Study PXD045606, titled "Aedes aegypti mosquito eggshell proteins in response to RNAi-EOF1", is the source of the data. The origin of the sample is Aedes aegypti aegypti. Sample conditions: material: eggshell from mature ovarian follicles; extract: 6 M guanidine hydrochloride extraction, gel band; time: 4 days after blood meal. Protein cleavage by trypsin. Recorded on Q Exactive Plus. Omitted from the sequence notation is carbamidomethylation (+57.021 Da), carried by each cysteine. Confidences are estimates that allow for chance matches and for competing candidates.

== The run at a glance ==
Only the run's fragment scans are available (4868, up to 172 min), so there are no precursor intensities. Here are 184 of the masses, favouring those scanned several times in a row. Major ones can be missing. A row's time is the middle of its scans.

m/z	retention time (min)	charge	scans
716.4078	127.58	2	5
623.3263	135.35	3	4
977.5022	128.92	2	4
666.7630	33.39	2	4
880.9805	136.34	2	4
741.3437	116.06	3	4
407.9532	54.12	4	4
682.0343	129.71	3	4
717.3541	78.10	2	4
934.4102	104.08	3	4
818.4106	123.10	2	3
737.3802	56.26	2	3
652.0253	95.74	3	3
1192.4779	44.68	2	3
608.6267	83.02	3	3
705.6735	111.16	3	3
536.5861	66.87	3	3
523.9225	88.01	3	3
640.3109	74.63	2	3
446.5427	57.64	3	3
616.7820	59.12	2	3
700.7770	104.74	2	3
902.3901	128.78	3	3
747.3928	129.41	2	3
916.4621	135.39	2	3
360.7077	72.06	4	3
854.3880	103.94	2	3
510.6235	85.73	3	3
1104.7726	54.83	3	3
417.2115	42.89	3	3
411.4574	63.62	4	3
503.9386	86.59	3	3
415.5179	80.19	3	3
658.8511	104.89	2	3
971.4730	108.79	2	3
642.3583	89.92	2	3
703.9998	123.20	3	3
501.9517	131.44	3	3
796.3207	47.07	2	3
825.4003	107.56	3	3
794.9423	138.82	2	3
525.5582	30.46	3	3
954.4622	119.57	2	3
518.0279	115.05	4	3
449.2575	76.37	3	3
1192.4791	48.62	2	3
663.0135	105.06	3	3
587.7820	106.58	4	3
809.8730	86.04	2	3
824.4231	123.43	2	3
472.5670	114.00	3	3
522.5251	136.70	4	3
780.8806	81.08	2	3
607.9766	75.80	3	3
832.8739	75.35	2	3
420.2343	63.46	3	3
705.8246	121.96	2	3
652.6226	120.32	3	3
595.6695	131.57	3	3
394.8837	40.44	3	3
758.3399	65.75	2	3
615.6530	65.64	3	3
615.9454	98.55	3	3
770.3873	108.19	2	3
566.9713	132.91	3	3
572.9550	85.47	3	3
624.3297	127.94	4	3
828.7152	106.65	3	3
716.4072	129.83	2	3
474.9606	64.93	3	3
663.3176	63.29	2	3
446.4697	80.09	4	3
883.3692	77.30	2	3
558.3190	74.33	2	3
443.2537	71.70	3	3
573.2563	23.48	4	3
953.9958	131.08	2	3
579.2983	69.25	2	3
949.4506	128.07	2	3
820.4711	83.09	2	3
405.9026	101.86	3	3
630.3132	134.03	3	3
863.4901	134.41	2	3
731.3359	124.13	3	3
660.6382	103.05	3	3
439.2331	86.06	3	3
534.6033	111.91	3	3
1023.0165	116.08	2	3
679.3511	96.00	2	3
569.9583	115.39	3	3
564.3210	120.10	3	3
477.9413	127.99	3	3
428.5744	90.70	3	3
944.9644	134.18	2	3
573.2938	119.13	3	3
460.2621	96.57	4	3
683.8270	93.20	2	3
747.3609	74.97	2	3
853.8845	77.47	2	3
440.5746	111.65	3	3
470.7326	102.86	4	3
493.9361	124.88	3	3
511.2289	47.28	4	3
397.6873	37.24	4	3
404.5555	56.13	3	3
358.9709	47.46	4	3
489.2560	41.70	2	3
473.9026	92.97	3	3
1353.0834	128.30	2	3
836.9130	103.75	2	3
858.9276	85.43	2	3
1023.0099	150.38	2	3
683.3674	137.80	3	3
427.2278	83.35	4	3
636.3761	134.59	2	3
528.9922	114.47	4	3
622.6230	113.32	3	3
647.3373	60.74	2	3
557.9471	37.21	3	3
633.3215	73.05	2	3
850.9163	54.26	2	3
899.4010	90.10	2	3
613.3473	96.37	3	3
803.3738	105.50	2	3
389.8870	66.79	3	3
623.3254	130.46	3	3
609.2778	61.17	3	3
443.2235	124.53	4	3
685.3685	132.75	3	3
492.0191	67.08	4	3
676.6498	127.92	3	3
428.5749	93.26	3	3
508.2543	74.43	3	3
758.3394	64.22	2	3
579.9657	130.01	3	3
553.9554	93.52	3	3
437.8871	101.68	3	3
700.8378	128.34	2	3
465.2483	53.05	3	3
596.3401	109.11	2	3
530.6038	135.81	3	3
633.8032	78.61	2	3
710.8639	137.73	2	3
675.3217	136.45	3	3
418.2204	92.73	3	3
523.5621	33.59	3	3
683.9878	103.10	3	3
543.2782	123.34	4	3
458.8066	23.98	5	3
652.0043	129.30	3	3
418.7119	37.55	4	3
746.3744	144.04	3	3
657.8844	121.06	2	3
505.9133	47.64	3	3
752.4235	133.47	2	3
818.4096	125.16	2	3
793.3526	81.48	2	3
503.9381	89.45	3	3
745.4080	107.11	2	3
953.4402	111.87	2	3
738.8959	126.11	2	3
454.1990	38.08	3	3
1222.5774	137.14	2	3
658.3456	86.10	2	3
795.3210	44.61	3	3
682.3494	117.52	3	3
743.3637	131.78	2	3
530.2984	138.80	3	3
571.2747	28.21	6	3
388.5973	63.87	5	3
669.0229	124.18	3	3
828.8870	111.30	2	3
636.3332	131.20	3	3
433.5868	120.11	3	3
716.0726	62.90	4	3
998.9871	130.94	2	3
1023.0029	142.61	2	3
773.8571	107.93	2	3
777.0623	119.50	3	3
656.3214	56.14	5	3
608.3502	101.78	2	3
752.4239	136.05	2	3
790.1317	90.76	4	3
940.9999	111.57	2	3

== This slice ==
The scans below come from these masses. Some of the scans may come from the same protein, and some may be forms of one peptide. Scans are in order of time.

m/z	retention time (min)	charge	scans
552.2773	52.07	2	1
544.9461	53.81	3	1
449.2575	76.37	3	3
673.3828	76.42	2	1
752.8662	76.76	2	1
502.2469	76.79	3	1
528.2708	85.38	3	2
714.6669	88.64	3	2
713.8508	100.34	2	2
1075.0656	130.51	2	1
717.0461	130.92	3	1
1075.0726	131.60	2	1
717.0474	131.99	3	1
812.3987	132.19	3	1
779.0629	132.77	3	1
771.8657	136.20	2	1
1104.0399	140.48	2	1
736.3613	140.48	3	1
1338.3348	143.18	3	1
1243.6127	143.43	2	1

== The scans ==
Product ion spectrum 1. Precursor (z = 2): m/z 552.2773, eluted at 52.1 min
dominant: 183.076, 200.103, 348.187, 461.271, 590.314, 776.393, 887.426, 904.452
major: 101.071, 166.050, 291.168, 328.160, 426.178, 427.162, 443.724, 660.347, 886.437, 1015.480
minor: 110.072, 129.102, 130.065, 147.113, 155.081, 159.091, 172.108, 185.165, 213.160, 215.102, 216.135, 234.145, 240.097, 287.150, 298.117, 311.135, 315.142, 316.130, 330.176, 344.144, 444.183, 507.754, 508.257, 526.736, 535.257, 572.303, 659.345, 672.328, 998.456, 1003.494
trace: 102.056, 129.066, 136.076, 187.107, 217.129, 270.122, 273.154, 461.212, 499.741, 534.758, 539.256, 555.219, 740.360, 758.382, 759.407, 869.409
Peptide: AQQWEIGGSK
How sure: high
Protein: Uncharacterized protein (110678777, A0A6I8U4P4)
Matched peaks:
m/z 147.113: y1
m/z 234.145: y2
m/z 291.168: y3
m/z 348.187: y4
m/z 461.271: y5
m/z 590.314: y6
m/z 776.393: y7
m/z 904.452: y8
m/z 200.103: b2
m/z 328.160: b3
m/z 129.102: y1-H2O
m/z 216.135: y2-H2O
m/z 273.154: y3-H2O
m/z 330.176: y4-H2O
m/z 572.303: y6-H2O
m/z 287.150: y6-NH3(2+)
m/z 758.382: y7-H2O
m/z 886.437: y8-H2O
m/z 887.426: y8-NH3
m/z 443.724: y8-H2O(2+)
m/z 1015.480: y9-NH3
m/z 507.754: y9-H2O(2+)
m/z 183.076: b2-NH3
m/z 311.135: b3-NH3
m/z 172.108: a2
m/z 298.117: WE-H2O internal
m/z 315.142: QW internal
m/z 316.130: WE internal
m/z 101.071: imm Q
m/z 102.056: imm E
m/z 159.091: imm W
m/z 508.257: y9-H2O(2+) M+1

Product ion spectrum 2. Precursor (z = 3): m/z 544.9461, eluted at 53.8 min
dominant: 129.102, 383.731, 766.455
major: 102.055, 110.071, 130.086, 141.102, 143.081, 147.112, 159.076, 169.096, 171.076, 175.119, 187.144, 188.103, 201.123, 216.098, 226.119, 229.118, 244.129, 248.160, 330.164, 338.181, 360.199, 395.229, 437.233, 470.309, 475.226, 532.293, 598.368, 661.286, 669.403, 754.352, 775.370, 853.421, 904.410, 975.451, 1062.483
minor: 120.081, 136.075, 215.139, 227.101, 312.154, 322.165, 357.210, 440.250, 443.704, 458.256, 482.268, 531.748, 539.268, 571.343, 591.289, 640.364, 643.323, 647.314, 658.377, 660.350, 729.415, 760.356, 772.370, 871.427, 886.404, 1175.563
Peptide: KDLTLSAEDQHFTK
How sure: high
Protein: Uncharacterized protein (110678777, A0A6I8U4P4)
Matched peaks:
m/z 147.112: y1
m/z 248.160: y2
m/z 395.229: y3
m/z 532.293: y4
m/z 660.350: y5
m/z 775.370: y6
m/z 904.410: y7
m/z 975.451: y8
m/z 1062.483: y9
m/z 531.748: y9(2+)
m/z 1175.563: y10
m/z 244.129: b2
m/z 357.210: b3
m/z 458.256: b4
m/z 571.343: b5
m/z 658.377: b6
m/z 729.415: b7
m/z 129.102: y1-H2O
m/z 130.086: y1-NH3
m/z 643.323: y5-NH3
m/z 322.165: y5-NH3(2+)
m/z 886.404: y7-H2O
m/z 443.704: y7-H2O(2+)
m/z 226.119: b2-H2O
m/z 227.101: b2-NH3
m/z 440.250: b4-H2O
m/z 640.364: b6-H2O
m/z 539.268: p-NH3(3+)
m/z 312.154: DLT-H2O internal
m/z 330.164: DLT internal
m/z 102.055: imm E
m/z 110.071: imm H
m/z 120.081: imm F

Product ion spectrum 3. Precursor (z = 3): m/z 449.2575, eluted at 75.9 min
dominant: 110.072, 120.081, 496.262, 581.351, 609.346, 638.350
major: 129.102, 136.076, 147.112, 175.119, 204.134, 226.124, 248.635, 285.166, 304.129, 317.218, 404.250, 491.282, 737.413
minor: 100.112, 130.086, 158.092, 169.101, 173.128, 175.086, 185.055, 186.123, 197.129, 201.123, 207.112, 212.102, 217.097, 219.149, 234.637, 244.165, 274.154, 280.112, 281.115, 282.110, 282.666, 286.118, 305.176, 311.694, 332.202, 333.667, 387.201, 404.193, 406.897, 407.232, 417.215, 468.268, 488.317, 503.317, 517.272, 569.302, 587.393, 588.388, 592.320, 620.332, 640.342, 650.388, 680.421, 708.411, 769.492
Peptide: RQPNLVFSSLGK
How sure: high
Protein: Uncharacterized protein (110678777, A0A6I8U4P4)
Matched peaks:
m/z 147.112: y1
m/z 204.134: y2
m/z 317.218: y3
m/z 404.250: y4
m/z 491.282: y5
m/z 638.350: y6
m/z 737.413: y7
m/z 285.166: b2
m/z 496.262: b4
m/z 248.635: b4(2+)
m/z 609.346: b5
m/z 305.176: b5(2+)
m/z 708.411: b6
m/z 129.102: y1-H2O
m/z 130.086: y1-NH3
m/z 186.123: y2-H2O
m/z 592.320: b5-NH3
m/z 468.268: a4
m/z 581.351: a5
m/z 680.421: a6
m/z 173.128: SL-CO internal
m/z 201.123: SL internal
m/z 212.102: PN internal
m/z 120.081: imm F

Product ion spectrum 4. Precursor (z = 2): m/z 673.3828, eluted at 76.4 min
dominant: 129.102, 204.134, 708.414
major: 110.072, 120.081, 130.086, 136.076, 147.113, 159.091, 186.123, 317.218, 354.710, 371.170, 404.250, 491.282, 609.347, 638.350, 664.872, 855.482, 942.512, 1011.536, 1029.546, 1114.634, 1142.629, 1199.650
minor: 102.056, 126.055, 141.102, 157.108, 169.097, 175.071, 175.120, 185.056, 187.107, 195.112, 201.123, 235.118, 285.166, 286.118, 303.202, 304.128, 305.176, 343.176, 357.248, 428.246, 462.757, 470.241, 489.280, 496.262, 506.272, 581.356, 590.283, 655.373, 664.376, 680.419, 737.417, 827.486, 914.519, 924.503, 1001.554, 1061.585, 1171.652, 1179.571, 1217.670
Same neutral mass as scan 3, at another charge. The peaks in common include scan 3's b6, y1, y2, y3, y4, y5, y6 and y7.
Peptide: RQPNLVFSSLGK
How sure: high
Protein: Uncharacterized protein (110678777, A0A6I8U4P4)
Matched peaks:
m/z 147.113: y1
m/z 204.134: y2
m/z 317.218: y3
m/z 404.250: y4
m/z 491.282: y5
m/z 638.350: y6
m/z 737.417: y7
m/z 285.166: b2
m/z 496.262: b4
m/z 609.347: b5
m/z 708.414: b6
m/z 354.710: b6(2+)
m/z 855.482: b7
m/z 428.246: b7(2+)
m/z 942.512: b8
m/z 1029.546: b9
m/z 1142.629: b10
m/z 1199.650: b11
m/z 129.102: y1-H2O
m/z 130.086: y1-NH3
m/z 186.123: y2-H2O
m/z 187.107: y2-NH3
m/z 1171.652: y11-H2O
m/z 924.503: b8-H2O
m/z 462.757: b8-H2O(2+)
m/z 1011.536: b9-H2O
m/z 506.272: b9-H2O(2+)
m/z 680.419: a6
m/z 827.486: a7
m/z 914.519: a8
m/z 1001.554: a9
m/z 1114.634: a10
m/z 664.376: p-H2O(2+)
m/z 664.872: p-NH3(2+)
m/z 175.071: SS internal
m/z 201.123: SL internal
m/z 120.081: imm F

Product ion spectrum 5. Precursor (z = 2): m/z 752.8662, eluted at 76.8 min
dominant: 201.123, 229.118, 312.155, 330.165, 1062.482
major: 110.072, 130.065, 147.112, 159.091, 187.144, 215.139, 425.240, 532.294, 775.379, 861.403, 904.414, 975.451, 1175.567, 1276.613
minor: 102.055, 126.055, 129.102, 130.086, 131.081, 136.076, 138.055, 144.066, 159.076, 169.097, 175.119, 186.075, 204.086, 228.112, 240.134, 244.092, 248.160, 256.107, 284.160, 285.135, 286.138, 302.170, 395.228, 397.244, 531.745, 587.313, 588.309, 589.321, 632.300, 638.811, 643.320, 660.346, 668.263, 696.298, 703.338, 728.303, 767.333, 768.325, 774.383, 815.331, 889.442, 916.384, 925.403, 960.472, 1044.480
Compared with scan 2, the neutral mass is about 128.10 Da lighter. Recurring here: scan 2's y3, y5, y6, y7, y8, y9, y9(2+) and y10. Moved by the same mass: scan 2's b3 to 229.118 (b2 here), b4 to 330.165 (b3 here).
Peptide: DLTLSAEDQHFTK
How sure: high
Protein: Uncharacterized protein (110678777, A0A6I8U4P4)
Matched peaks:
m/z 147.112: y1
m/z 248.160: y2
m/z 395.228: y3
m/z 660.346: y5
m/z 775.379: y6
m/z 904.414: y7
m/z 975.451: y8
m/z 1062.482: y9
m/z 531.745: y9(2+)
m/z 1175.567: y10
m/z 1276.613: y11
m/z 638.811: y11(2+)
m/z 229.118: b2
m/z 330.165: b3
m/z 129.102: y1-H2O
m/z 130.086: y1-NH3
m/z 643.320: y5-NH3
m/z 1044.480: y9-H2O
m/z 312.155: b3-H2O
m/z 425.240: b4-H2O
m/z 201.123: a2
m/z 302.170: a3
m/z 131.081: SA-CO internal
m/z 159.076: SA internal
m/z 187.144: LT-CO internal
m/z 215.139: LT internal
m/z 244.092: DQ internal
m/z 285.135: HF internal
m/z 102.055: imm E
m/z 110.072: imm H

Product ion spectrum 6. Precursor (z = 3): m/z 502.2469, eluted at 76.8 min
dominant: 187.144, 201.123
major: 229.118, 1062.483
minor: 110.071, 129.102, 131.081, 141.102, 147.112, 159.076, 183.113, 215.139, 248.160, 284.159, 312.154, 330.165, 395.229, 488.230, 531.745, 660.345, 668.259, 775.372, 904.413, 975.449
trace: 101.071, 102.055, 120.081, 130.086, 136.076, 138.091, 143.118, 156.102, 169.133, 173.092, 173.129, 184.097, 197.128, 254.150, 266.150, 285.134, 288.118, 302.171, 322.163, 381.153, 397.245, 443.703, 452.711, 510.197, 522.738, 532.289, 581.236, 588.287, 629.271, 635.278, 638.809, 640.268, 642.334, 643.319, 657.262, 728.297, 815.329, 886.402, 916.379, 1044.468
Same neutral mass as scan 5, in a different charge state and at about the same time. Shared peaks include that scan's y3, y5, y6, y7, y8, y9, y9(2+) and y11(2+).
Peptide: DLTLSAEDQHFTK
How sure: high
Protein: Uncharacterized protein (110678777, A0A6I8U4P4)
Matched peaks:
m/z 147.112: y1
m/z 248.160: y2
m/z 395.229: y3
m/z 532.289: y4
m/z 660.345: y5
m/z 775.372: y6
m/z 904.413: y7
m/z 452.711: y7(2+)
m/z 975.449: y8
m/z 488.230: y8(2+)
m/z 1062.483: y9
m/z 531.745: y9(2+)
m/z 588.287: y10(2+)
m/z 638.809: y11(2+)
m/z 229.118: b2
m/z 330.165: b3
m/z 129.102: y1-H2O
m/z 130.086: y1-NH3
m/z 642.334: y5-H2O
m/z 643.319: y5-NH3
m/z 322.163: y5-NH3(2+)
m/z 886.402: y7-H2O
m/z 443.703: y7-H2O(2+)
m/z 1044.468: y9-H2O
m/z 522.738: y9-H2O(2+)
m/z 312.154: b3-H2O
m/z 201.123: a2
m/z 302.171: a3
m/z 131.081: SA-CO internal
m/z 159.076: SA internal
m/z 187.144: LT-CO internal
m/z 197.128: LT-H2O internal
m/z 215.139: LT internal
m/z 285.134: HF internal
m/z 288.118: SAE internal
m/z 381.153: DQH internal
m/z 510.197: EDQH internal
m/z 101.071: imm Q
m/z 102.055: imm E
m/z 110.071: imm H
m/z 120.081: imm F

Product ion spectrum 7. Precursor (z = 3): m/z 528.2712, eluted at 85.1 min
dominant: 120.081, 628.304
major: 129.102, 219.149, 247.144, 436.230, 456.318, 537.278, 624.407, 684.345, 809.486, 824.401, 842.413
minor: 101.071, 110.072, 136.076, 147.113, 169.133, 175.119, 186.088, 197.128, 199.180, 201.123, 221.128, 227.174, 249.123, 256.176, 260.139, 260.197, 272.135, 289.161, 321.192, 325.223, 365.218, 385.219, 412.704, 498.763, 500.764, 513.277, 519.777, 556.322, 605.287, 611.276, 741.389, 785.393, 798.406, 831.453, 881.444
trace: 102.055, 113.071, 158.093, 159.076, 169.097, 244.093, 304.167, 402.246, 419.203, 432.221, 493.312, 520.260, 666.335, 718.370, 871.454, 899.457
Peptide: RVEQDIGTFTFNR
How sure: high
Protein: Uncharacterized protein (110678777, A0A6I8U4P4)
Matched peaks:
m/z 175.119: y1
m/z 289.161: y2
m/z 436.230: y3
m/z 537.278: y4
m/z 684.345: y5
m/z 785.393: y6
m/z 842.413: y7
m/z 256.176: b2
m/z 385.219: b3
m/z 513.277: b4
m/z 628.304: b5
m/z 741.389: b6
m/z 798.406: b7
m/z 899.457: b8
m/z 158.093: y1-NH3
m/z 272.135: y2-NH3
m/z 419.203: y3-NH3
m/z 260.139: y4-H2O(2+)
m/z 666.335: y5-H2O
m/z 824.401: y7-H2O
m/z 412.704: y7-H2O(2+)
m/z 120.081: b2-NH3(2+)
m/z 611.276: b5-NH3
m/z 881.444: b8-H2O
m/z 159.076: GT internal
m/z 221.128: TF-CO internal
m/z 244.093: QD internal
m/z 249.123: TF internal
m/z 101.071: imm Q
m/z 102.055: imm E

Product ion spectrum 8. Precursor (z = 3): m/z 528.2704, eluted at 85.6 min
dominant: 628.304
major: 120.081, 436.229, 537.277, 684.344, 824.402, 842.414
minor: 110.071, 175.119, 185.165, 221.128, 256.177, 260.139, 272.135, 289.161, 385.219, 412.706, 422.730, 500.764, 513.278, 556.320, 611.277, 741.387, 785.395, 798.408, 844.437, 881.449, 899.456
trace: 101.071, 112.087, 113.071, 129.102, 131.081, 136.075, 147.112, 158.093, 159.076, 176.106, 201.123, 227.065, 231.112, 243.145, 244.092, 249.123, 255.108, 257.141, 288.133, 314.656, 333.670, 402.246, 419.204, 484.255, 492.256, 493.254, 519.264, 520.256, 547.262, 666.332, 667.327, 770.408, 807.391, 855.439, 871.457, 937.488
Same precursor as scan 7. The peaks in common include scan 7's b8, y1, y2, y3, y4, y5, y6 and y7.
Peptide: RVEQDIGTFTFNR
How sure: high
Protein: Uncharacterized protein (110678777, A0A6I8U4P4)
Matched peaks:
m/z 175.119: y1
m/z 289.161: y2
m/z 436.229: y3
m/z 537.277: y4
m/z 684.344: y5
m/z 785.395: y6
m/z 842.414: y7
m/z 256.177: b2
m/z 385.219: b3
m/z 513.278: b4
m/z 257.141: b4(2+)
m/z 628.304: b5
m/z 314.656: b5(2+)
m/z 741.387: b6
m/z 798.408: b7
m/z 899.456: b8
m/z 158.093: y1-NH3
m/z 272.135: y2-NH3
m/z 419.204: y3-NH3
m/z 519.264: y4-H2O
m/z 520.256: y4-NH3
m/z 260.139: y4-H2O(2+)
m/z 666.332: y5-H2O
m/z 333.670: y5-H2O(2+)
m/z 824.402: y7-H2O
m/z 412.706: y7-H2O(2+)
m/z 937.488: y8-H2O
m/z 120.081: b2-NH3(2+)
m/z 611.277: b5-NH3
m/z 881.449: b8-H2O
m/z 871.457: a8
m/z 131.081: GT-CO internal
m/z 159.076: GT internal
m/z 221.128: TF-CO internal
m/z 231.112: TF-H2O internal
m/z 244.092: QD internal
m/z 249.123: TF internal
m/z 101.071: imm Q
m/z 112.087: imm R-NH3

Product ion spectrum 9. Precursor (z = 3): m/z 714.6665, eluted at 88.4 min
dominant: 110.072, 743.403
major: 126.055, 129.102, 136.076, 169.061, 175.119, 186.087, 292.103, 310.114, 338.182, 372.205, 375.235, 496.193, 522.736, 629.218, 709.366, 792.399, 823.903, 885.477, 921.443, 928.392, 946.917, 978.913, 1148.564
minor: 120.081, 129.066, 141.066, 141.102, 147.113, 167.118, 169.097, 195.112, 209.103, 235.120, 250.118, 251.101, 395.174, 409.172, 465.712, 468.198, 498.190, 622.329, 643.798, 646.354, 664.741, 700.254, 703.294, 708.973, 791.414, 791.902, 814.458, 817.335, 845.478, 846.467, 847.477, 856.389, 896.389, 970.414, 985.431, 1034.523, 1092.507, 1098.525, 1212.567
Peptide: GDHWPSHLNLEM(ox)SNAYVR
How sure: high
Protein: Uncharacterized protein (110678777, A0A6I8U4P4)
Matched peaks:
m/z 175.119: y1
m/z 622.329: y5
m/z 709.366: y6
m/z 856.389: y7
m/z 985.431: y8
m/z 1098.525: y9
m/z 1212.567: y10
m/z 823.903: y14(2+)
m/z 310.114: b3
m/z 496.193: b4
m/z 817.335: b7
m/z 409.172: b7(2+)
m/z 465.712: b8(2+)
m/z 522.736: b9(2+)
m/z 643.798: b11(2+)
m/z 792.399: y7-CH4SO
m/z 921.443: y8-CH4SO
m/z 1034.523: y9-CH4SO
m/z 1148.564: y10-CH4SO
m/z 791.902: y14-CH4SO(2+)
m/z 292.103: b3-H2O
m/z 468.198: a4
m/z 338.182: SHL internal
m/z 110.072: imm H
m/z 136.076: imm Y

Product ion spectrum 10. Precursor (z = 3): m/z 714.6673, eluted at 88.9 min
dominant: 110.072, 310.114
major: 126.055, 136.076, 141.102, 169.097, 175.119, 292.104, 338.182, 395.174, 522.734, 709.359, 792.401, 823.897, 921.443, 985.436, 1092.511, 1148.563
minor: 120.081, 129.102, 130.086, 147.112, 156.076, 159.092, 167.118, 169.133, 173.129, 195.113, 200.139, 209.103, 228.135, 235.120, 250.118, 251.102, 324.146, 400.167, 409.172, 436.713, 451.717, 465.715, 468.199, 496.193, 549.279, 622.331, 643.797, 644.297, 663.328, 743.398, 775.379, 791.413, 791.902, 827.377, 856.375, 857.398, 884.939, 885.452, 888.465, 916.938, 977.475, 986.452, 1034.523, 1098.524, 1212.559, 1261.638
The same precursor as scan 9. Recurring here: that scan's b11(2+), y1, y5, y6, y8, y9, y10 and y14(2+).
Peptide: GDHWPSHLNLEM(ox)SNAYVR
How sure: high
Protein: Uncharacterized protein (110678777, A0A6I8U4P4)
Matched peaks:
m/z 175.119: y1
m/z 622.331: y5
m/z 709.359: y6
m/z 985.436: y8
m/z 1098.524: y9
m/z 1212.559: y10
m/z 663.328: y11(2+)
m/z 775.379: y13(2+)
m/z 823.897: y14(2+)
m/z 916.938: y15(2+)
m/z 310.114: b3
m/z 496.193: b4
m/z 409.172: b7(2+)
m/z 465.715: b8(2+)
m/z 522.734: b9(2+)
m/z 643.797: b11(2+)
m/z 792.401: y7-CH4SO
m/z 921.443: y8-CH4SO
m/z 1034.523: y9-CH4SO
m/z 1148.563: y10-CH4SO
m/z 791.902: y14-CH4SO(2+)
m/z 884.939: y15-CH4SO(2+)
m/z 292.104: b3-H2O
m/z 400.167: b7-H2O(2+)
m/z 468.199: a4
m/z 200.139: LN-CO internal
m/z 228.135: LN internal
m/z 324.146: HW internal
m/z 338.182: SHL internal
m/z 549.279: PSHLN internal
m/z 110.072: imm H
m/z 136.076: imm Y
m/z 159.092: imm W
m/z 644.297: b11(2+) M+1

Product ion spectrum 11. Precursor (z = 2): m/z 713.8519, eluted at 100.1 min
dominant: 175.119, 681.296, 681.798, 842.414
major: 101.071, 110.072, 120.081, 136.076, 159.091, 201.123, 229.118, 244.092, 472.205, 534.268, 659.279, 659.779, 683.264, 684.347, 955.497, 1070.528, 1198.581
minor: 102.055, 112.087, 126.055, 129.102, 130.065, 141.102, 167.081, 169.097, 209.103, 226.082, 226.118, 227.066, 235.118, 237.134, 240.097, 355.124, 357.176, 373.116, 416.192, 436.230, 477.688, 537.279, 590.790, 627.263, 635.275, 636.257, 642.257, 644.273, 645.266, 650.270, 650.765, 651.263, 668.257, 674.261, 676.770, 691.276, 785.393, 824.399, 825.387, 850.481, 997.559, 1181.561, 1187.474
Relative to scan 8, the neutral mass is about 156.10 Da lighter. Shared peaks include scan 8's y1, y3, y4, y5, y6 and y7. Moved by the same mass: scan 8's b3 to 229.118 (b2 here), b4 to 357.176 (b3 here), b5 to 472.205 (b4 here).
Peptide: VEQDIGTFTFNR
How sure: high
Protein: Uncharacterized protein (110678777, A0A6I8U4P4)
Matched peaks:
m/z 175.119: y1
m/z 436.230: y3
m/z 537.279: y4
m/z 684.347: y5
m/z 785.393: y6
m/z 842.414: y7
m/z 955.497: y8
m/z 1070.528: y9
m/z 1198.581: y10
m/z 229.118: b2
m/z 357.176: b3
m/z 472.205: b4
m/z 824.399: y7-H2O
m/z 825.387: y7-NH3
m/z 1181.561: y10-NH3
m/z 590.790: y10-H2O(2+)
m/z 201.123: a2
m/z 101.071: imm Q
m/z 102.055: imm E
m/z 112.087: imm R-NH3
m/z 120.081: imm F

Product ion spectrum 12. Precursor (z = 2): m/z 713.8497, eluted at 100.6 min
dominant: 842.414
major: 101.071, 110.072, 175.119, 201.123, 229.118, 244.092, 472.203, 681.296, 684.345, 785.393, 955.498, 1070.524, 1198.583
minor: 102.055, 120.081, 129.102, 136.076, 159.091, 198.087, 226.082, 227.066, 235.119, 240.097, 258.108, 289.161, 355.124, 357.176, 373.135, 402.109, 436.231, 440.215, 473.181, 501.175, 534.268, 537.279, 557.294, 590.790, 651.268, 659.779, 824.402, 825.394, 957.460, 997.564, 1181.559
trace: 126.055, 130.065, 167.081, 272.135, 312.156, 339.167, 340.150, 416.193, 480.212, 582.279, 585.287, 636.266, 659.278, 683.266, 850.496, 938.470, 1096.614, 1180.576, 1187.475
Same precursor as scan 11. The peaks in common include scan 11's y3, y4, y5, y6, y7, y8, y9 and y10.
Peptide: VEQDIGTFTFNR
How sure: high
Protein: Uncharacterized protein (110678777, A0A6I8U4P4)
Matched peaks:
m/z 175.119: y1
m/z 289.161: y2
m/z 436.231: y3
m/z 537.279: y4
m/z 684.345: y5
m/z 785.393: y6
m/z 842.414: y7
m/z 955.498: y8
m/z 1070.524: y9
m/z 1198.583: y10
m/z 229.118: b2
m/z 357.176: b3
m/z 472.203: b4
m/z 585.287: b5
m/z 272.135: y2-NH3
m/z 824.402: y7-H2O
m/z 825.394: y7-NH3
m/z 938.470: y8-NH3
m/z 1180.576: y10-H2O
m/z 1181.559: y10-NH3
m/z 590.790: y10-H2O(2+)
m/z 339.167: b3-H2O
m/z 340.150: b3-NH3
m/z 201.123: a2
m/z 557.294: a5
m/z 240.097: EQ-H2O internal
m/z 244.092: QD internal
m/z 258.108: EQ internal
m/z 355.124: EQD-H2O internal
m/z 373.135: EQD internal
m/z 101.071: imm Q
m/z 102.055: imm E
m/z 120.081: imm F

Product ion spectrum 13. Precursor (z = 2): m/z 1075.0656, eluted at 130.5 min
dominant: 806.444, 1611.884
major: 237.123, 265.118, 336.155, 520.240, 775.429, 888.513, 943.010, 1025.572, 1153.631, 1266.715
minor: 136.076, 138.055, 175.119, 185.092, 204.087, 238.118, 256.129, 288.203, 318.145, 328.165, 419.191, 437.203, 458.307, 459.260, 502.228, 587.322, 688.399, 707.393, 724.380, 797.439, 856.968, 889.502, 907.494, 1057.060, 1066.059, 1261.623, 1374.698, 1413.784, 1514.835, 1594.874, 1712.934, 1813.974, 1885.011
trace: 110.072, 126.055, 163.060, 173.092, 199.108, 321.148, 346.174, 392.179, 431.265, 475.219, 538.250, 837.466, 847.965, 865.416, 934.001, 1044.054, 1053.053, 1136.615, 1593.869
Peptide: TYATTPTFLQHISTEAVLR
How sure: high
Protein: Uncharacterized protein (110678777, A0A6I8U4P4)
Matched peaks:
m/z 175.119: y1
m/z 288.203: y2
m/z 458.307: y4
m/z 688.399: y6
m/z 775.429: y7
m/z 888.513: y8
m/z 1025.572: y9
m/z 1153.631: y10
m/z 1266.715: y11
m/z 1413.784: y12
m/z 707.393: y12(2+)
m/z 1514.835: y13
m/z 1611.884: y14
m/z 806.444: y14(2+)
m/z 1712.934: y15
m/z 856.968: y15(2+)
m/z 1813.974: y16
m/z 907.494: y16(2+)
m/z 1885.011: y17
m/z 943.010: y17(2+)
m/z 265.118: b2
m/z 336.155: b3
m/z 437.203: b4
m/z 538.250: b5
m/z 1261.623: b11
m/z 1374.698: b12
m/z 1136.615: y10-NH3
m/z 1593.869: y14-H2O
m/z 797.439: y14-H2O(2+)
m/z 847.965: y15-H2O(2+)
m/z 934.001: y17-H2O(2+)
m/z 318.145: b3-H2O
m/z 419.191: b4-H2O
m/z 520.240: b5-H2O
m/z 865.416: b8-H2O
m/z 237.123: a2
m/z 1066.059: p-H2O(2+)
m/z 173.092: AT internal
m/z 199.108: TP internal
m/z 328.165: PTF-H2O internal
m/z 346.174: PTF internal
m/z 459.260: PTFL internal
m/z 724.380: PTFLQH internal
m/z 110.072: imm H
m/z 136.076: imm Y
m/z 1594.874: y14-H2O M+1

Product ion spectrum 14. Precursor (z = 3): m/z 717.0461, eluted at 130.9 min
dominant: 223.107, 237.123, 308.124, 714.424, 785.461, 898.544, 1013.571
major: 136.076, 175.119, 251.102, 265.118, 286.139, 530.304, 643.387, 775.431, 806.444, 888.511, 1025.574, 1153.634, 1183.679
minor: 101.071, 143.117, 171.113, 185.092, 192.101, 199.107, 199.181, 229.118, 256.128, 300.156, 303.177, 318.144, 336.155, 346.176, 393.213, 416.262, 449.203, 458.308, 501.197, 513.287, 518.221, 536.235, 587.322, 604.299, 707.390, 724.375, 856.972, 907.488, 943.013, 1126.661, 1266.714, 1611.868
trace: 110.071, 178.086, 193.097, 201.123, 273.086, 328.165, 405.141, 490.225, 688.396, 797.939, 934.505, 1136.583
Same neutral mass as scan 13, in a different charge state and at about the same time. The peaks in common include scan 13's y10, y11, y12(2+), y14, y14(2+), y15(2+), y16(2+) and y17(2+).
Peptide: TYATTPTFLQHISTEAVLR
How sure: high
Protein: Uncharacterized protein (110678777, A0A6I8U4P4)
Matched peaks:
m/z 175.119: y1
m/z 458.308: y4
m/z 688.396: y6
m/z 775.431: y7
m/z 888.511: y8
m/z 1025.574: y9
m/z 513.287: y9(2+)
m/z 1153.634: y10
m/z 1266.714: y11
m/z 707.390: y12(2+)
m/z 1611.868: y14
m/z 806.444: y14(2+)
m/z 856.972: y15(2+)
m/z 907.488: y16(2+)
m/z 943.013: y17(2+)
m/z 265.118: b2
m/z 336.155: b3
m/z 797.939: y14-NH3(2+)
m/z 934.505: y17-NH3(2+)
m/z 318.144: b3-H2O
m/z 237.123: a2
m/z 300.156: TTP internal
m/z 328.165: PTF-H2O internal
m/z 346.176: PTF internal
m/z 587.322: PTFLQ internal
m/z 724.375: PTFLQH internal
m/z 101.071: imm Q
m/z 110.071: imm H
m/z 136.076: imm Y

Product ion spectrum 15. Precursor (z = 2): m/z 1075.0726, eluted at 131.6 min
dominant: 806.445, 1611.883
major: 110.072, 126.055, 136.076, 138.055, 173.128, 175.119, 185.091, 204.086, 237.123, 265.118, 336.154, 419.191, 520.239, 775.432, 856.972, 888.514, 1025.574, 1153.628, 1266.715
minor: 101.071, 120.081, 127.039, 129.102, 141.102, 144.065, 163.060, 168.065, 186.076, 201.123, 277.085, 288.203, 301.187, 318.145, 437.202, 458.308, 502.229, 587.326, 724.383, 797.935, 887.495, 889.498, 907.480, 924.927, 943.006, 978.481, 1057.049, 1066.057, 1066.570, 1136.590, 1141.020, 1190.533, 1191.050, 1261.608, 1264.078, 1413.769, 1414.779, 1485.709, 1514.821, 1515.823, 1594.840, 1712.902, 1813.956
The same precursor as scan 13. Shared peaks include that scan's y12, y13, y14, y14(2+), y15(2+), y16, y16(2+) and y17(2+).
Peptide: TYATTPTFLQHISTEAVLR
How sure: fairly high
Protein: Uncharacterized protein (110678777, A0A6I8U4P4)
Matched peaks:
m/z 175.119: y1
m/z 288.203: y2
m/z 458.308: y4
m/z 775.432: y7
m/z 888.514: y8
m/z 1025.574: y9
m/z 1153.628: y10
m/z 1266.715: y11
m/z 1413.769: y12
m/z 1514.821: y13
m/z 1611.883: y14
m/z 806.445: y14(2+)
m/z 856.972: y15(2+)
m/z 1813.956: y16
m/z 907.480: y16(2+)
m/z 943.006: y17(2+)
m/z 265.118: b2
m/z 336.154: b3
m/z 437.202: b4
m/z 1261.608: b11
m/z 1136.590: y10-NH3
m/z 1594.840: y14-NH3
m/z 797.935: y14-NH3(2+)
m/z 318.145: b3-H2O
m/z 419.191: b4-H2O
m/z 520.239: b5-H2O
m/z 978.481: b9-H2O
m/z 237.123: a2
m/z 1066.057: p-H2O(2+)
m/z 173.128: IS-CO internal
m/z 201.123: IS internal
m/z 101.071: imm Q
m/z 110.072: imm H
m/z 120.081: imm F
m/z 136.076: imm Y
m/z 1414.779: y12 M+1
m/z 1515.823: y13 M+1

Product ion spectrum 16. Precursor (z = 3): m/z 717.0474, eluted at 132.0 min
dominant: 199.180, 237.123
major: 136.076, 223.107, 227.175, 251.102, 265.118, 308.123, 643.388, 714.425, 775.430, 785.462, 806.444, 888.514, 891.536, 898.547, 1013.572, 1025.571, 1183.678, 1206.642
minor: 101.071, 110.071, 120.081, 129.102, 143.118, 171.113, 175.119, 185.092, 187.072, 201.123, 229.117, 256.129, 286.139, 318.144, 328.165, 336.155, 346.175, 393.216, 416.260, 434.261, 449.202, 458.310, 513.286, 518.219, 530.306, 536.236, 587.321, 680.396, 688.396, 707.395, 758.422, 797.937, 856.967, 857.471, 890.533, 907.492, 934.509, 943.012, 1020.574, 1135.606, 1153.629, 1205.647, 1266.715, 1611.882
The same neutral mass as scan 13, at another charge. The peaks in common include that scan's y10, y11, y12(2+), y14, y14(2+), y15(2+), y16(2+) and y17(2+).
Peptide: TYATTPTFLQHISTEAVLR
How sure: high
Protein: Uncharacterized protein (110678777, A0A6I8U4P4)
Matched peaks:
m/z 175.119: y1
m/z 458.310: y4
m/z 688.396: y6
m/z 775.430: y7
m/z 888.514: y8
m/z 1025.571: y9
m/z 513.286: y9(2+)
m/z 1153.629: y10
m/z 1266.715: y11
m/z 707.395: y12(2+)
m/z 1611.882: y14
m/z 806.444: y14(2+)
m/z 856.967: y15(2+)
m/z 907.492: y16(2+)
m/z 943.012: y17(2+)
m/z 265.118: b2
m/z 336.155: b3
m/z 797.937: y14-NH3(2+)
m/z 318.144: b3-H2O
m/z 237.123: a2
m/z 143.118: AV-CO internal
m/z 171.113: AV internal
m/z 201.123: IS internal
m/z 328.165: PTF-H2O internal
m/z 346.175: PTF internal
m/z 587.321: PTFLQ internal
m/z 101.071: imm Q
m/z 110.071: imm H
m/z 120.081: imm F
m/z 136.076: imm Y
m/z 857.471: y15(2+) M+1

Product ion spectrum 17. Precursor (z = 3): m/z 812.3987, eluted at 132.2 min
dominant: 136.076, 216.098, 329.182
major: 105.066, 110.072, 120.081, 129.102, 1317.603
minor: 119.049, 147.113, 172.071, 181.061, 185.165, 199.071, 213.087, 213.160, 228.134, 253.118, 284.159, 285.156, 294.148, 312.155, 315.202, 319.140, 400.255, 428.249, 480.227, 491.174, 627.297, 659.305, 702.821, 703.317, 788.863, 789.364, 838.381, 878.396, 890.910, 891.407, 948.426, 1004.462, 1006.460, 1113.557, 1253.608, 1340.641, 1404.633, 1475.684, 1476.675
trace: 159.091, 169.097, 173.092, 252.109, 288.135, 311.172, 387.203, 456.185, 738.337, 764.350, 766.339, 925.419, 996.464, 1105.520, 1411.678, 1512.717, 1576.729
Peptide: SQLVLNGFTASPDVQNHFWM(ox)K
How sure: high
Protein: Uncharacterized protein (110678777, A0A6I8U4P4)
Matched peaks:
m/z 147.113: y1
m/z 294.148: y2
m/z 480.227: y3
m/z 627.297: y4
m/z 764.350: y5
m/z 878.396: y6
m/z 1006.460: y7
m/z 1105.520: y8
m/z 1317.603: y10
m/z 659.305: y10(2+)
m/z 1404.633: y11
m/z 702.821: y11(2+)
m/z 1475.684: y12
m/z 738.337: y12(2+)
m/z 1576.729: y13
m/z 788.863: y13(2+)
m/z 890.910: y15(2+)
m/z 216.098: b2
m/z 329.182: b3
m/z 428.249: b4
m/z 129.102: y1-H2O
m/z 1253.608: y10-CH4SO
m/z 1340.641: y11-CH4SO
m/z 1411.678: y12-CH4SO
m/z 1512.717: y13-CH4SO
m/z 199.071: b2-NH3
m/z 311.172: b3-H2O
m/z 312.155: b3-NH3
m/z 400.255: a4
m/z 172.071: NG internal
m/z 173.092: TA internal
m/z 185.165: LV-CO internal
m/z 213.087: PD internal
m/z 213.160: LV internal
m/z 228.134: LN internal
m/z 252.109: NH internal
m/z 285.156: LNG internal
m/z 319.140: NGF internal
m/z 110.072: imm H
m/z 120.081: imm F
m/z 159.091: imm W
m/z 703.317: y11(2+) M+1
m/z 789.364: y13(2+) M+1
m/z 891.407: y15(2+) M+1

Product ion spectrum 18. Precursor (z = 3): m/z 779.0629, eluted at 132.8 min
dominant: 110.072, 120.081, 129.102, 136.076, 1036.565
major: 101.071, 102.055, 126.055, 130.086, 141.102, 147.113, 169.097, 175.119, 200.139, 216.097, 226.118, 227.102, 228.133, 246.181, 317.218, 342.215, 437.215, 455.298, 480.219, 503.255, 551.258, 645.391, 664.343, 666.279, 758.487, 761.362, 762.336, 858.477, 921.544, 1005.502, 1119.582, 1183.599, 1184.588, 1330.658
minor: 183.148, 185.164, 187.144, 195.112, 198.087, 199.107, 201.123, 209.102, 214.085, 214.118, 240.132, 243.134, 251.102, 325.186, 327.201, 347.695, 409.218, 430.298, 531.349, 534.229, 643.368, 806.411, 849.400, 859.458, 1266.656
Peptide: KNVISTSQM(ox)FM(ox)DYLNTIAVK
How sure: high
Protein: Uncharacterized protein (110678777, A0A6I8U4P4)
Matched peaks:
m/z 147.113: y1
m/z 246.181: y2
m/z 317.218: y3
m/z 430.298: y4
m/z 531.349: y5
m/z 645.391: y6
m/z 921.544: y8
m/z 1036.565: y9
m/z 1183.599: y10
m/z 1330.658: y11
m/z 342.215: b3
m/z 455.298: b4
m/z 858.477: b8
m/z 1005.502: b9
m/z 503.255: b9(2+)
m/z 129.102: y1-H2O
m/z 130.086: y1-NH3
m/z 226.118: b2-NH3
m/z 325.186: b3-NH3
m/z 198.087: SQ-H2O internal
m/z 200.139: LN-CO internal
m/z 201.123: IS internal
m/z 214.118: NV internal
m/z 216.097: SQ internal
m/z 228.133: LN internal
m/z 327.201: NVI internal
m/z 101.071: imm Q
m/z 120.081: imm F
m/z 136.076: imm Y

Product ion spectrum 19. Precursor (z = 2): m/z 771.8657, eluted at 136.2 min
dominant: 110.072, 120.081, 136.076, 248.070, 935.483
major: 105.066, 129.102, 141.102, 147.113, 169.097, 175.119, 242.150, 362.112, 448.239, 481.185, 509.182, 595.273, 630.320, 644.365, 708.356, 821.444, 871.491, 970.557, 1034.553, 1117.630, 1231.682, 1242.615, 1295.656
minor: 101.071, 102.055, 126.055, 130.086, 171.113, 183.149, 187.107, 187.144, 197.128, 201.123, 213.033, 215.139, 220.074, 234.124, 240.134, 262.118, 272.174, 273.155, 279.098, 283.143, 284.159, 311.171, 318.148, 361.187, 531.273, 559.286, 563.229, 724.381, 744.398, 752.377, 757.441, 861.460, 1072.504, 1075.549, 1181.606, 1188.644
Peptide: SCNFVNLLM(ox)DSVK
How sure: high
Protein: Uncharacterized protein (110678777, A0A6I8U4P4)
Matched peaks:
m/z 147.113: y1
m/z 448.239: y4
m/z 595.273: y5
m/z 708.356: y6
m/z 821.444: y7
m/z 935.483: y8
m/z 1034.553: y9
m/z 1295.656: y11
m/z 248.070: b2
m/z 362.112: b3
m/z 509.182: b4
m/z 129.102: y1-H2O
m/z 130.086: y1-NH3
m/z 531.273: y5-CH4SO
m/z 757.441: y7-CH4SO
m/z 871.491: y8-CH4SO
m/z 970.557: y9-CH4SO
m/z 1117.630: y10-CH4SO
m/z 220.074: a2
m/z 481.185: a4
m/z 361.187: NFV internal
m/z 120.081: imm F

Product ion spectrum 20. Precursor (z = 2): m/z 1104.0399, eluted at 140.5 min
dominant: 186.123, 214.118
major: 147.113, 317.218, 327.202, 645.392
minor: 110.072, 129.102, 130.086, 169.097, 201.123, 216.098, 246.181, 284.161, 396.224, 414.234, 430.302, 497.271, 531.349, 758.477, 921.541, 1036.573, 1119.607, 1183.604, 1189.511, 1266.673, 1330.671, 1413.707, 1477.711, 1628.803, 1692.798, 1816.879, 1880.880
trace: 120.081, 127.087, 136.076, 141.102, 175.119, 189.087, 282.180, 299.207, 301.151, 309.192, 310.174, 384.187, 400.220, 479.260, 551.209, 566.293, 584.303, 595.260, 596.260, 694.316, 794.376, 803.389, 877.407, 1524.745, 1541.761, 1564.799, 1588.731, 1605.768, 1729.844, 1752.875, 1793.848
Compared with scan 18, the neutral mass is about 128.10 Da lighter. Recurring here: that scan's y3, y4, y5, y6, y8, y9, y10 and y11. Shifted by that mass: that scan's b3 to 214.118 (b2 here), b4 to 327.202 (b3 here), b9 to 877.407 (b8 here).
Peptide: NVISTSQM(ox)FM(ox)DYLNTIAVK
How sure: high
Protein: Uncharacterized protein (110678777, A0A6I8U4P4)
Matched peaks:
m/z 147.113: y1
m/z 246.181: y2
m/z 317.218: y3
m/z 430.302: y4
m/z 531.349: y5
m/z 645.392: y6
m/z 758.477: y7
m/z 921.541: y8
m/z 1036.573: y9
m/z 1183.604: y10
m/z 1330.671: y11
m/z 1477.711: y12
m/z 1605.768: y13
m/z 803.389: y13(2+)
m/z 1692.798: y14
m/z 1793.848: y15
m/z 1880.880: y16
m/z 214.118: b2
m/z 327.202: b3
m/z 414.234: b4
m/z 877.407: b8
m/z 129.102: y1-H2O
m/z 130.086: y1-NH3
m/z 1119.607: y10-CH4SO
m/z 1266.673: y11-CH4SO
m/z 1413.707: y12-CH4SO
m/z 1541.761: y13-CH4SO
m/z 1588.731: y13-NH3
m/z 794.376: y13-H2O(2+)
m/z 1628.803: y14-CH4SO
m/z 1729.844: y15-CH4SO
m/z 1816.879: y16-CH4SO
m/z 309.192: b3-H2O
m/z 310.174: b3-NH3
m/z 396.224: b4-H2O
m/z 497.271: b5-H2O
m/z 584.303: b6-H2O
m/z 186.123: a2
m/z 299.207: a3
m/z 189.087: ST internal
m/z 201.123: IS internal
m/z 216.098: SQ internal
m/z 400.220: NTIA internal
m/z 120.081: imm F
m/z 136.076: imm Y

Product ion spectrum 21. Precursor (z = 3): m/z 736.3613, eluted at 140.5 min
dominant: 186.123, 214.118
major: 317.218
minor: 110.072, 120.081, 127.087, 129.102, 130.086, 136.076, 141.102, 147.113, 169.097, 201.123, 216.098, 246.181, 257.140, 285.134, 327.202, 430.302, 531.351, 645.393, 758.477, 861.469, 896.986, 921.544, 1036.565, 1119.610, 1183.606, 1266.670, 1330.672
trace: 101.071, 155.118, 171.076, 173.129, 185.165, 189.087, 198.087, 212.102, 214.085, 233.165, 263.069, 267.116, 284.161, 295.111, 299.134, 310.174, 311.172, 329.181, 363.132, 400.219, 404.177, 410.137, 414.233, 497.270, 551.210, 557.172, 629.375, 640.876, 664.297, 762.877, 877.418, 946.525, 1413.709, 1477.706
The same neutral mass as scan 20, at another charge and at about the same time. Shared peaks include scan 20's y5, y6, y7, y8, y9, y10, y11 and y12.
Peptide: NVISTSQM(ox)FM(ox)DYLNTIAVK
How sure: high
Protein: Uncharacterized protein (110678777, A0A6I8U4P4)
Matched peaks:
m/z 147.113: y1
m/z 246.181: y2
m/z 317.218: y3
m/z 430.302: y4
m/z 531.351: y5
m/z 645.393: y6
m/z 758.477: y7
m/z 921.544: y8
m/z 1036.565: y9
m/z 1183.606: y10
m/z 1330.672: y11
m/z 1477.706: y12
m/z 214.118: b2
m/z 327.202: b3
m/z 414.233: b4
m/z 129.102: y1-H2O
m/z 130.086: y1-NH3
m/z 1119.610: y10-CH4SO
m/z 1266.670: y11-CH4SO
m/z 1413.709: y12-CH4SO
m/z 310.174: b3-NH3
m/z 497.270: b5-H2O
m/z 186.123: a2
m/z 171.076: ST-H2O internal
m/z 173.129: IS-CO internal
m/z 189.087: ST internal
m/z 198.087: SQ-H2O internal
m/z 201.123: IS internal
m/z 216.098: SQ internal
m/z 263.069: M(ox)D internal
m/z 267.116: M(ox)F-CO internal
m/z 295.111: M(ox)F internal
m/z 311.172: LNT-H2O internal
m/z 329.181: LNT internal
m/z 363.132: SQM(ox) internal
m/z 400.219: NTIA internal
m/z 404.177: STSQ internal
m/z 410.137: FM(ox)D internal
m/z 557.172: M(ox)FM(ox)D internal
m/z 101.071: imm Q
m/z 120.081: imm F
m/z 136.076: imm Y

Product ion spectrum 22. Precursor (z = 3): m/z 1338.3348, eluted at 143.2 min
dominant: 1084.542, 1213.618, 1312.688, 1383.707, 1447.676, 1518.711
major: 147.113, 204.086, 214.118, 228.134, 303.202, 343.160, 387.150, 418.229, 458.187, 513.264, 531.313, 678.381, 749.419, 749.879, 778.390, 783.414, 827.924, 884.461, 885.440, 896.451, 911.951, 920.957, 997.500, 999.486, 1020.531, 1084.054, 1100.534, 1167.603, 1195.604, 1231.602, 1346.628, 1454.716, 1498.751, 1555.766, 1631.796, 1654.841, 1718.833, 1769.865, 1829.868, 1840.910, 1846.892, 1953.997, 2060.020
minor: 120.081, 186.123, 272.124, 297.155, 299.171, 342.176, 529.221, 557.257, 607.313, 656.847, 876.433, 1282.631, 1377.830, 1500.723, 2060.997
Peptide: VFTGQLHTDTLVADGVDAINVQSLATDFSTM(ox)AFLDGVK
How sure: high
Protein: Uncharacterized protein (110678777, A0A6I8U4P4)
Matched peaks:
m/z 147.113: y1
m/z 303.202: y3
m/z 418.229: y4
m/z 531.313: y5
m/z 678.381: y6
m/z 749.419: y7
m/z 896.451: y8
m/z 997.500: y9
m/z 1084.542: y10
m/z 1231.602: y11
m/z 1346.628: y12
m/z 1447.676: y13
m/z 1518.711: y14
m/z 1631.796: y15
m/z 1718.833: y16
m/z 1846.892: y17
m/z 783.414: b7
m/z 884.461: b8
m/z 999.486: b9
m/z 1100.534: b10
m/z 1213.618: b11
m/z 607.313: b11(2+)
m/z 1312.688: b12
m/z 656.847: b12(2+)
m/z 1498.751: b14
m/z 749.879: b14(2+)
m/z 1555.766: b15
m/z 778.390: b15(2+)
m/z 1654.841: b16
m/z 827.924: b16(2+)
m/z 1769.865: b17
m/z 885.440: b17(2+)
m/z 1840.910: b18
m/z 920.957: b18(2+)
m/z 1953.997: b19
m/z 1084.054: b21(2+)
m/z 1020.531: y10-CH4SO
m/z 1167.603: y11-CH4SO
m/z 1282.631: y12-CH4SO
m/z 1454.716: y14-CH4SO
m/z 1829.868: y17-NH3
m/z 1195.604: b11-H2O
m/z 876.433: b17-H2O(2+)
m/z 911.951: b18-H2O(2+)
m/z 186.123: NV-CO internal
m/z 214.118: NV internal
m/z 228.134: IN internal
m/z 272.124: DGV internal
m/z 299.171: GQL internal
m/z 342.176: NVQ internal
m/z 343.160: VADG internal
m/z 387.150: DGVD internal
m/z 120.081: imm F

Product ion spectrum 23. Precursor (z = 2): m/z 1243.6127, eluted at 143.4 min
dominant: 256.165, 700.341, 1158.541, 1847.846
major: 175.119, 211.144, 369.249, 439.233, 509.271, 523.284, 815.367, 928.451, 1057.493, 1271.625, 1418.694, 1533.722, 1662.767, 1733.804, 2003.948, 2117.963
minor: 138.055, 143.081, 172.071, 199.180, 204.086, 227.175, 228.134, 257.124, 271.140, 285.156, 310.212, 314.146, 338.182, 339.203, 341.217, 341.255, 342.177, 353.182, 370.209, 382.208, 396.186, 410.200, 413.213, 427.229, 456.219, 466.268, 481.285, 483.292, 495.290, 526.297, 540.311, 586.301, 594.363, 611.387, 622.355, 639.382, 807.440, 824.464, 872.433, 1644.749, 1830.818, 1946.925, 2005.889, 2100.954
Peptide: AALINGVNAEDFITEIDNFTYR
How sure: high
Protein: Uncharacterized protein (110678777, A0A6I8U4P4)
Matched peaks:
m/z 175.119: y1
m/z 338.182: y2
m/z 439.233: y3
m/z 586.301: y4
m/z 700.341: y5
m/z 815.367: y6
m/z 928.451: y7
m/z 1057.493: y8
m/z 1158.541: y9
m/z 1271.625: y10
m/z 1418.694: y11
m/z 1533.722: y12
m/z 1662.767: y13
m/z 1733.804: y14
m/z 1847.846: y15
m/z 1946.925: y16
m/z 2003.948: y17
m/z 2117.963: y18
m/z 143.081: b2
m/z 256.165: b3
m/z 369.249: b4
m/z 483.292: b5
m/z 540.311: b6
m/z 639.382: b7
m/z 824.464: b9
m/z 1644.749: y13-H2O
m/z 1830.818: y15-NH3
m/z 2100.954: y18-NH3
m/z 466.268: b5-NH3
m/z 523.284: b6-NH3
m/z 622.355: b7-NH3
m/z 807.440: b9-NH3
m/z 341.255: a4
m/z 611.387: a7
m/z 172.071: NG internal
m/z 199.180: LI-CO internal
m/z 227.175: LI internal
m/z 228.134: IN internal
m/z 271.140: NGV internal
m/z 285.156: ING internal
m/z 341.217: LIN internal
m/z 342.177: GVNA internal

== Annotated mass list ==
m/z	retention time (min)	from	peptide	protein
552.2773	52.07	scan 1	AQQWEIGGSK	Uncharacterized protein (A0A6I8U4P4)
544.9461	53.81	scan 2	KDLTLSAEDQHFTK	Uncharacterized protein (A0A6I8U4P4)
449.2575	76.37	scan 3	RQPNLVFSSLGK	Uncharacterized protein (A0A6I8U4P4)
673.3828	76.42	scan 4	RQPNLVFSSLGK	Uncharacterized protein (A0A6I8U4P4)
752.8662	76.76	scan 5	DLTLSAEDQHFTK	Uncharacterized protein (A0A6I8U4P4)
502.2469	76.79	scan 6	DLTLSAEDQHFTK	Uncharacterized protein (A0A6I8U4P4)
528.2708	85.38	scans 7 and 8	RVEQDIGTFTFNR	Uncharacterized protein (A0A6I8U4P4)
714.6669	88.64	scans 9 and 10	GDHWPSHLNLEM(ox)SNAYVR	Uncharacterized protein (A0A6I8U4P4)
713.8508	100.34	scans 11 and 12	VEQDIGTFTFNR	Uncharacterized protein (A0A6I8U4P4)
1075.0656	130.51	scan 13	TYATTPTFLQHISTEAVLR	Uncharacterized protein (A0A6I8U4P4)
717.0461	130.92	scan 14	TYATTPTFLQHISTEAVLR	Uncharacterized protein (A0A6I8U4P4)
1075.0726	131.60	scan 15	TYATTPTFLQHISTEAVLR	Uncharacterized protein (A0A6I8U4P4)
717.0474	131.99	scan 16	TYATTPTFLQHISTEAVLR	Uncharacterized protein (A0A6I8U4P4)
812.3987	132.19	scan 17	SQLVLNGFTASPDVQNHFWM(ox)K	Uncharacterized protein (A0A6I8U4P4)
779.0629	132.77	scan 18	KNVISTSQM(ox)FM(ox)DYLNTIAVK	Uncharacterized protein (A0A6I8U4P4)
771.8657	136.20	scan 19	SCNFVNLLM(ox)DSVK	Uncharacterized protein (A0A6I8U4P4)
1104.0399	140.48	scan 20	NVISTSQM(ox)FM(ox)DYLNTIAVK	Uncharacterized protein (A0A6I8U4P4)
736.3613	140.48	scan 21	NVISTSQM(ox)FM(ox)DYLNTIAVK	Uncharacterized protein (A0A6I8U4P4)
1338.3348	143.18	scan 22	VFTGQLHTDTLVADGVDAINVQSLATDFSTM(ox)AFLDGVK	Uncharacterized protein (A0A6I8U4P4)
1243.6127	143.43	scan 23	AALINGVNAEDFITEIDNFTYR	Uncharacterized protein (A0A6I8U4P4)

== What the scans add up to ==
- Scans 1, 2, 3, 4, 5, 6, 7, 8, 9, 10, 11, 12, 13, 14, 15, 16, 17, 18, 19, 20, 21, 22 and 23: 14 peptides of Uncharacterized protein (110678777, A0A6I8U4P4). These scans cover residues 808-821, 857-890, 913-930, 935-953, 964-1001, 1060-1081, 1098-1117, 1132-1141, 1312-1324 and 1326-1337 of its 1890 residues.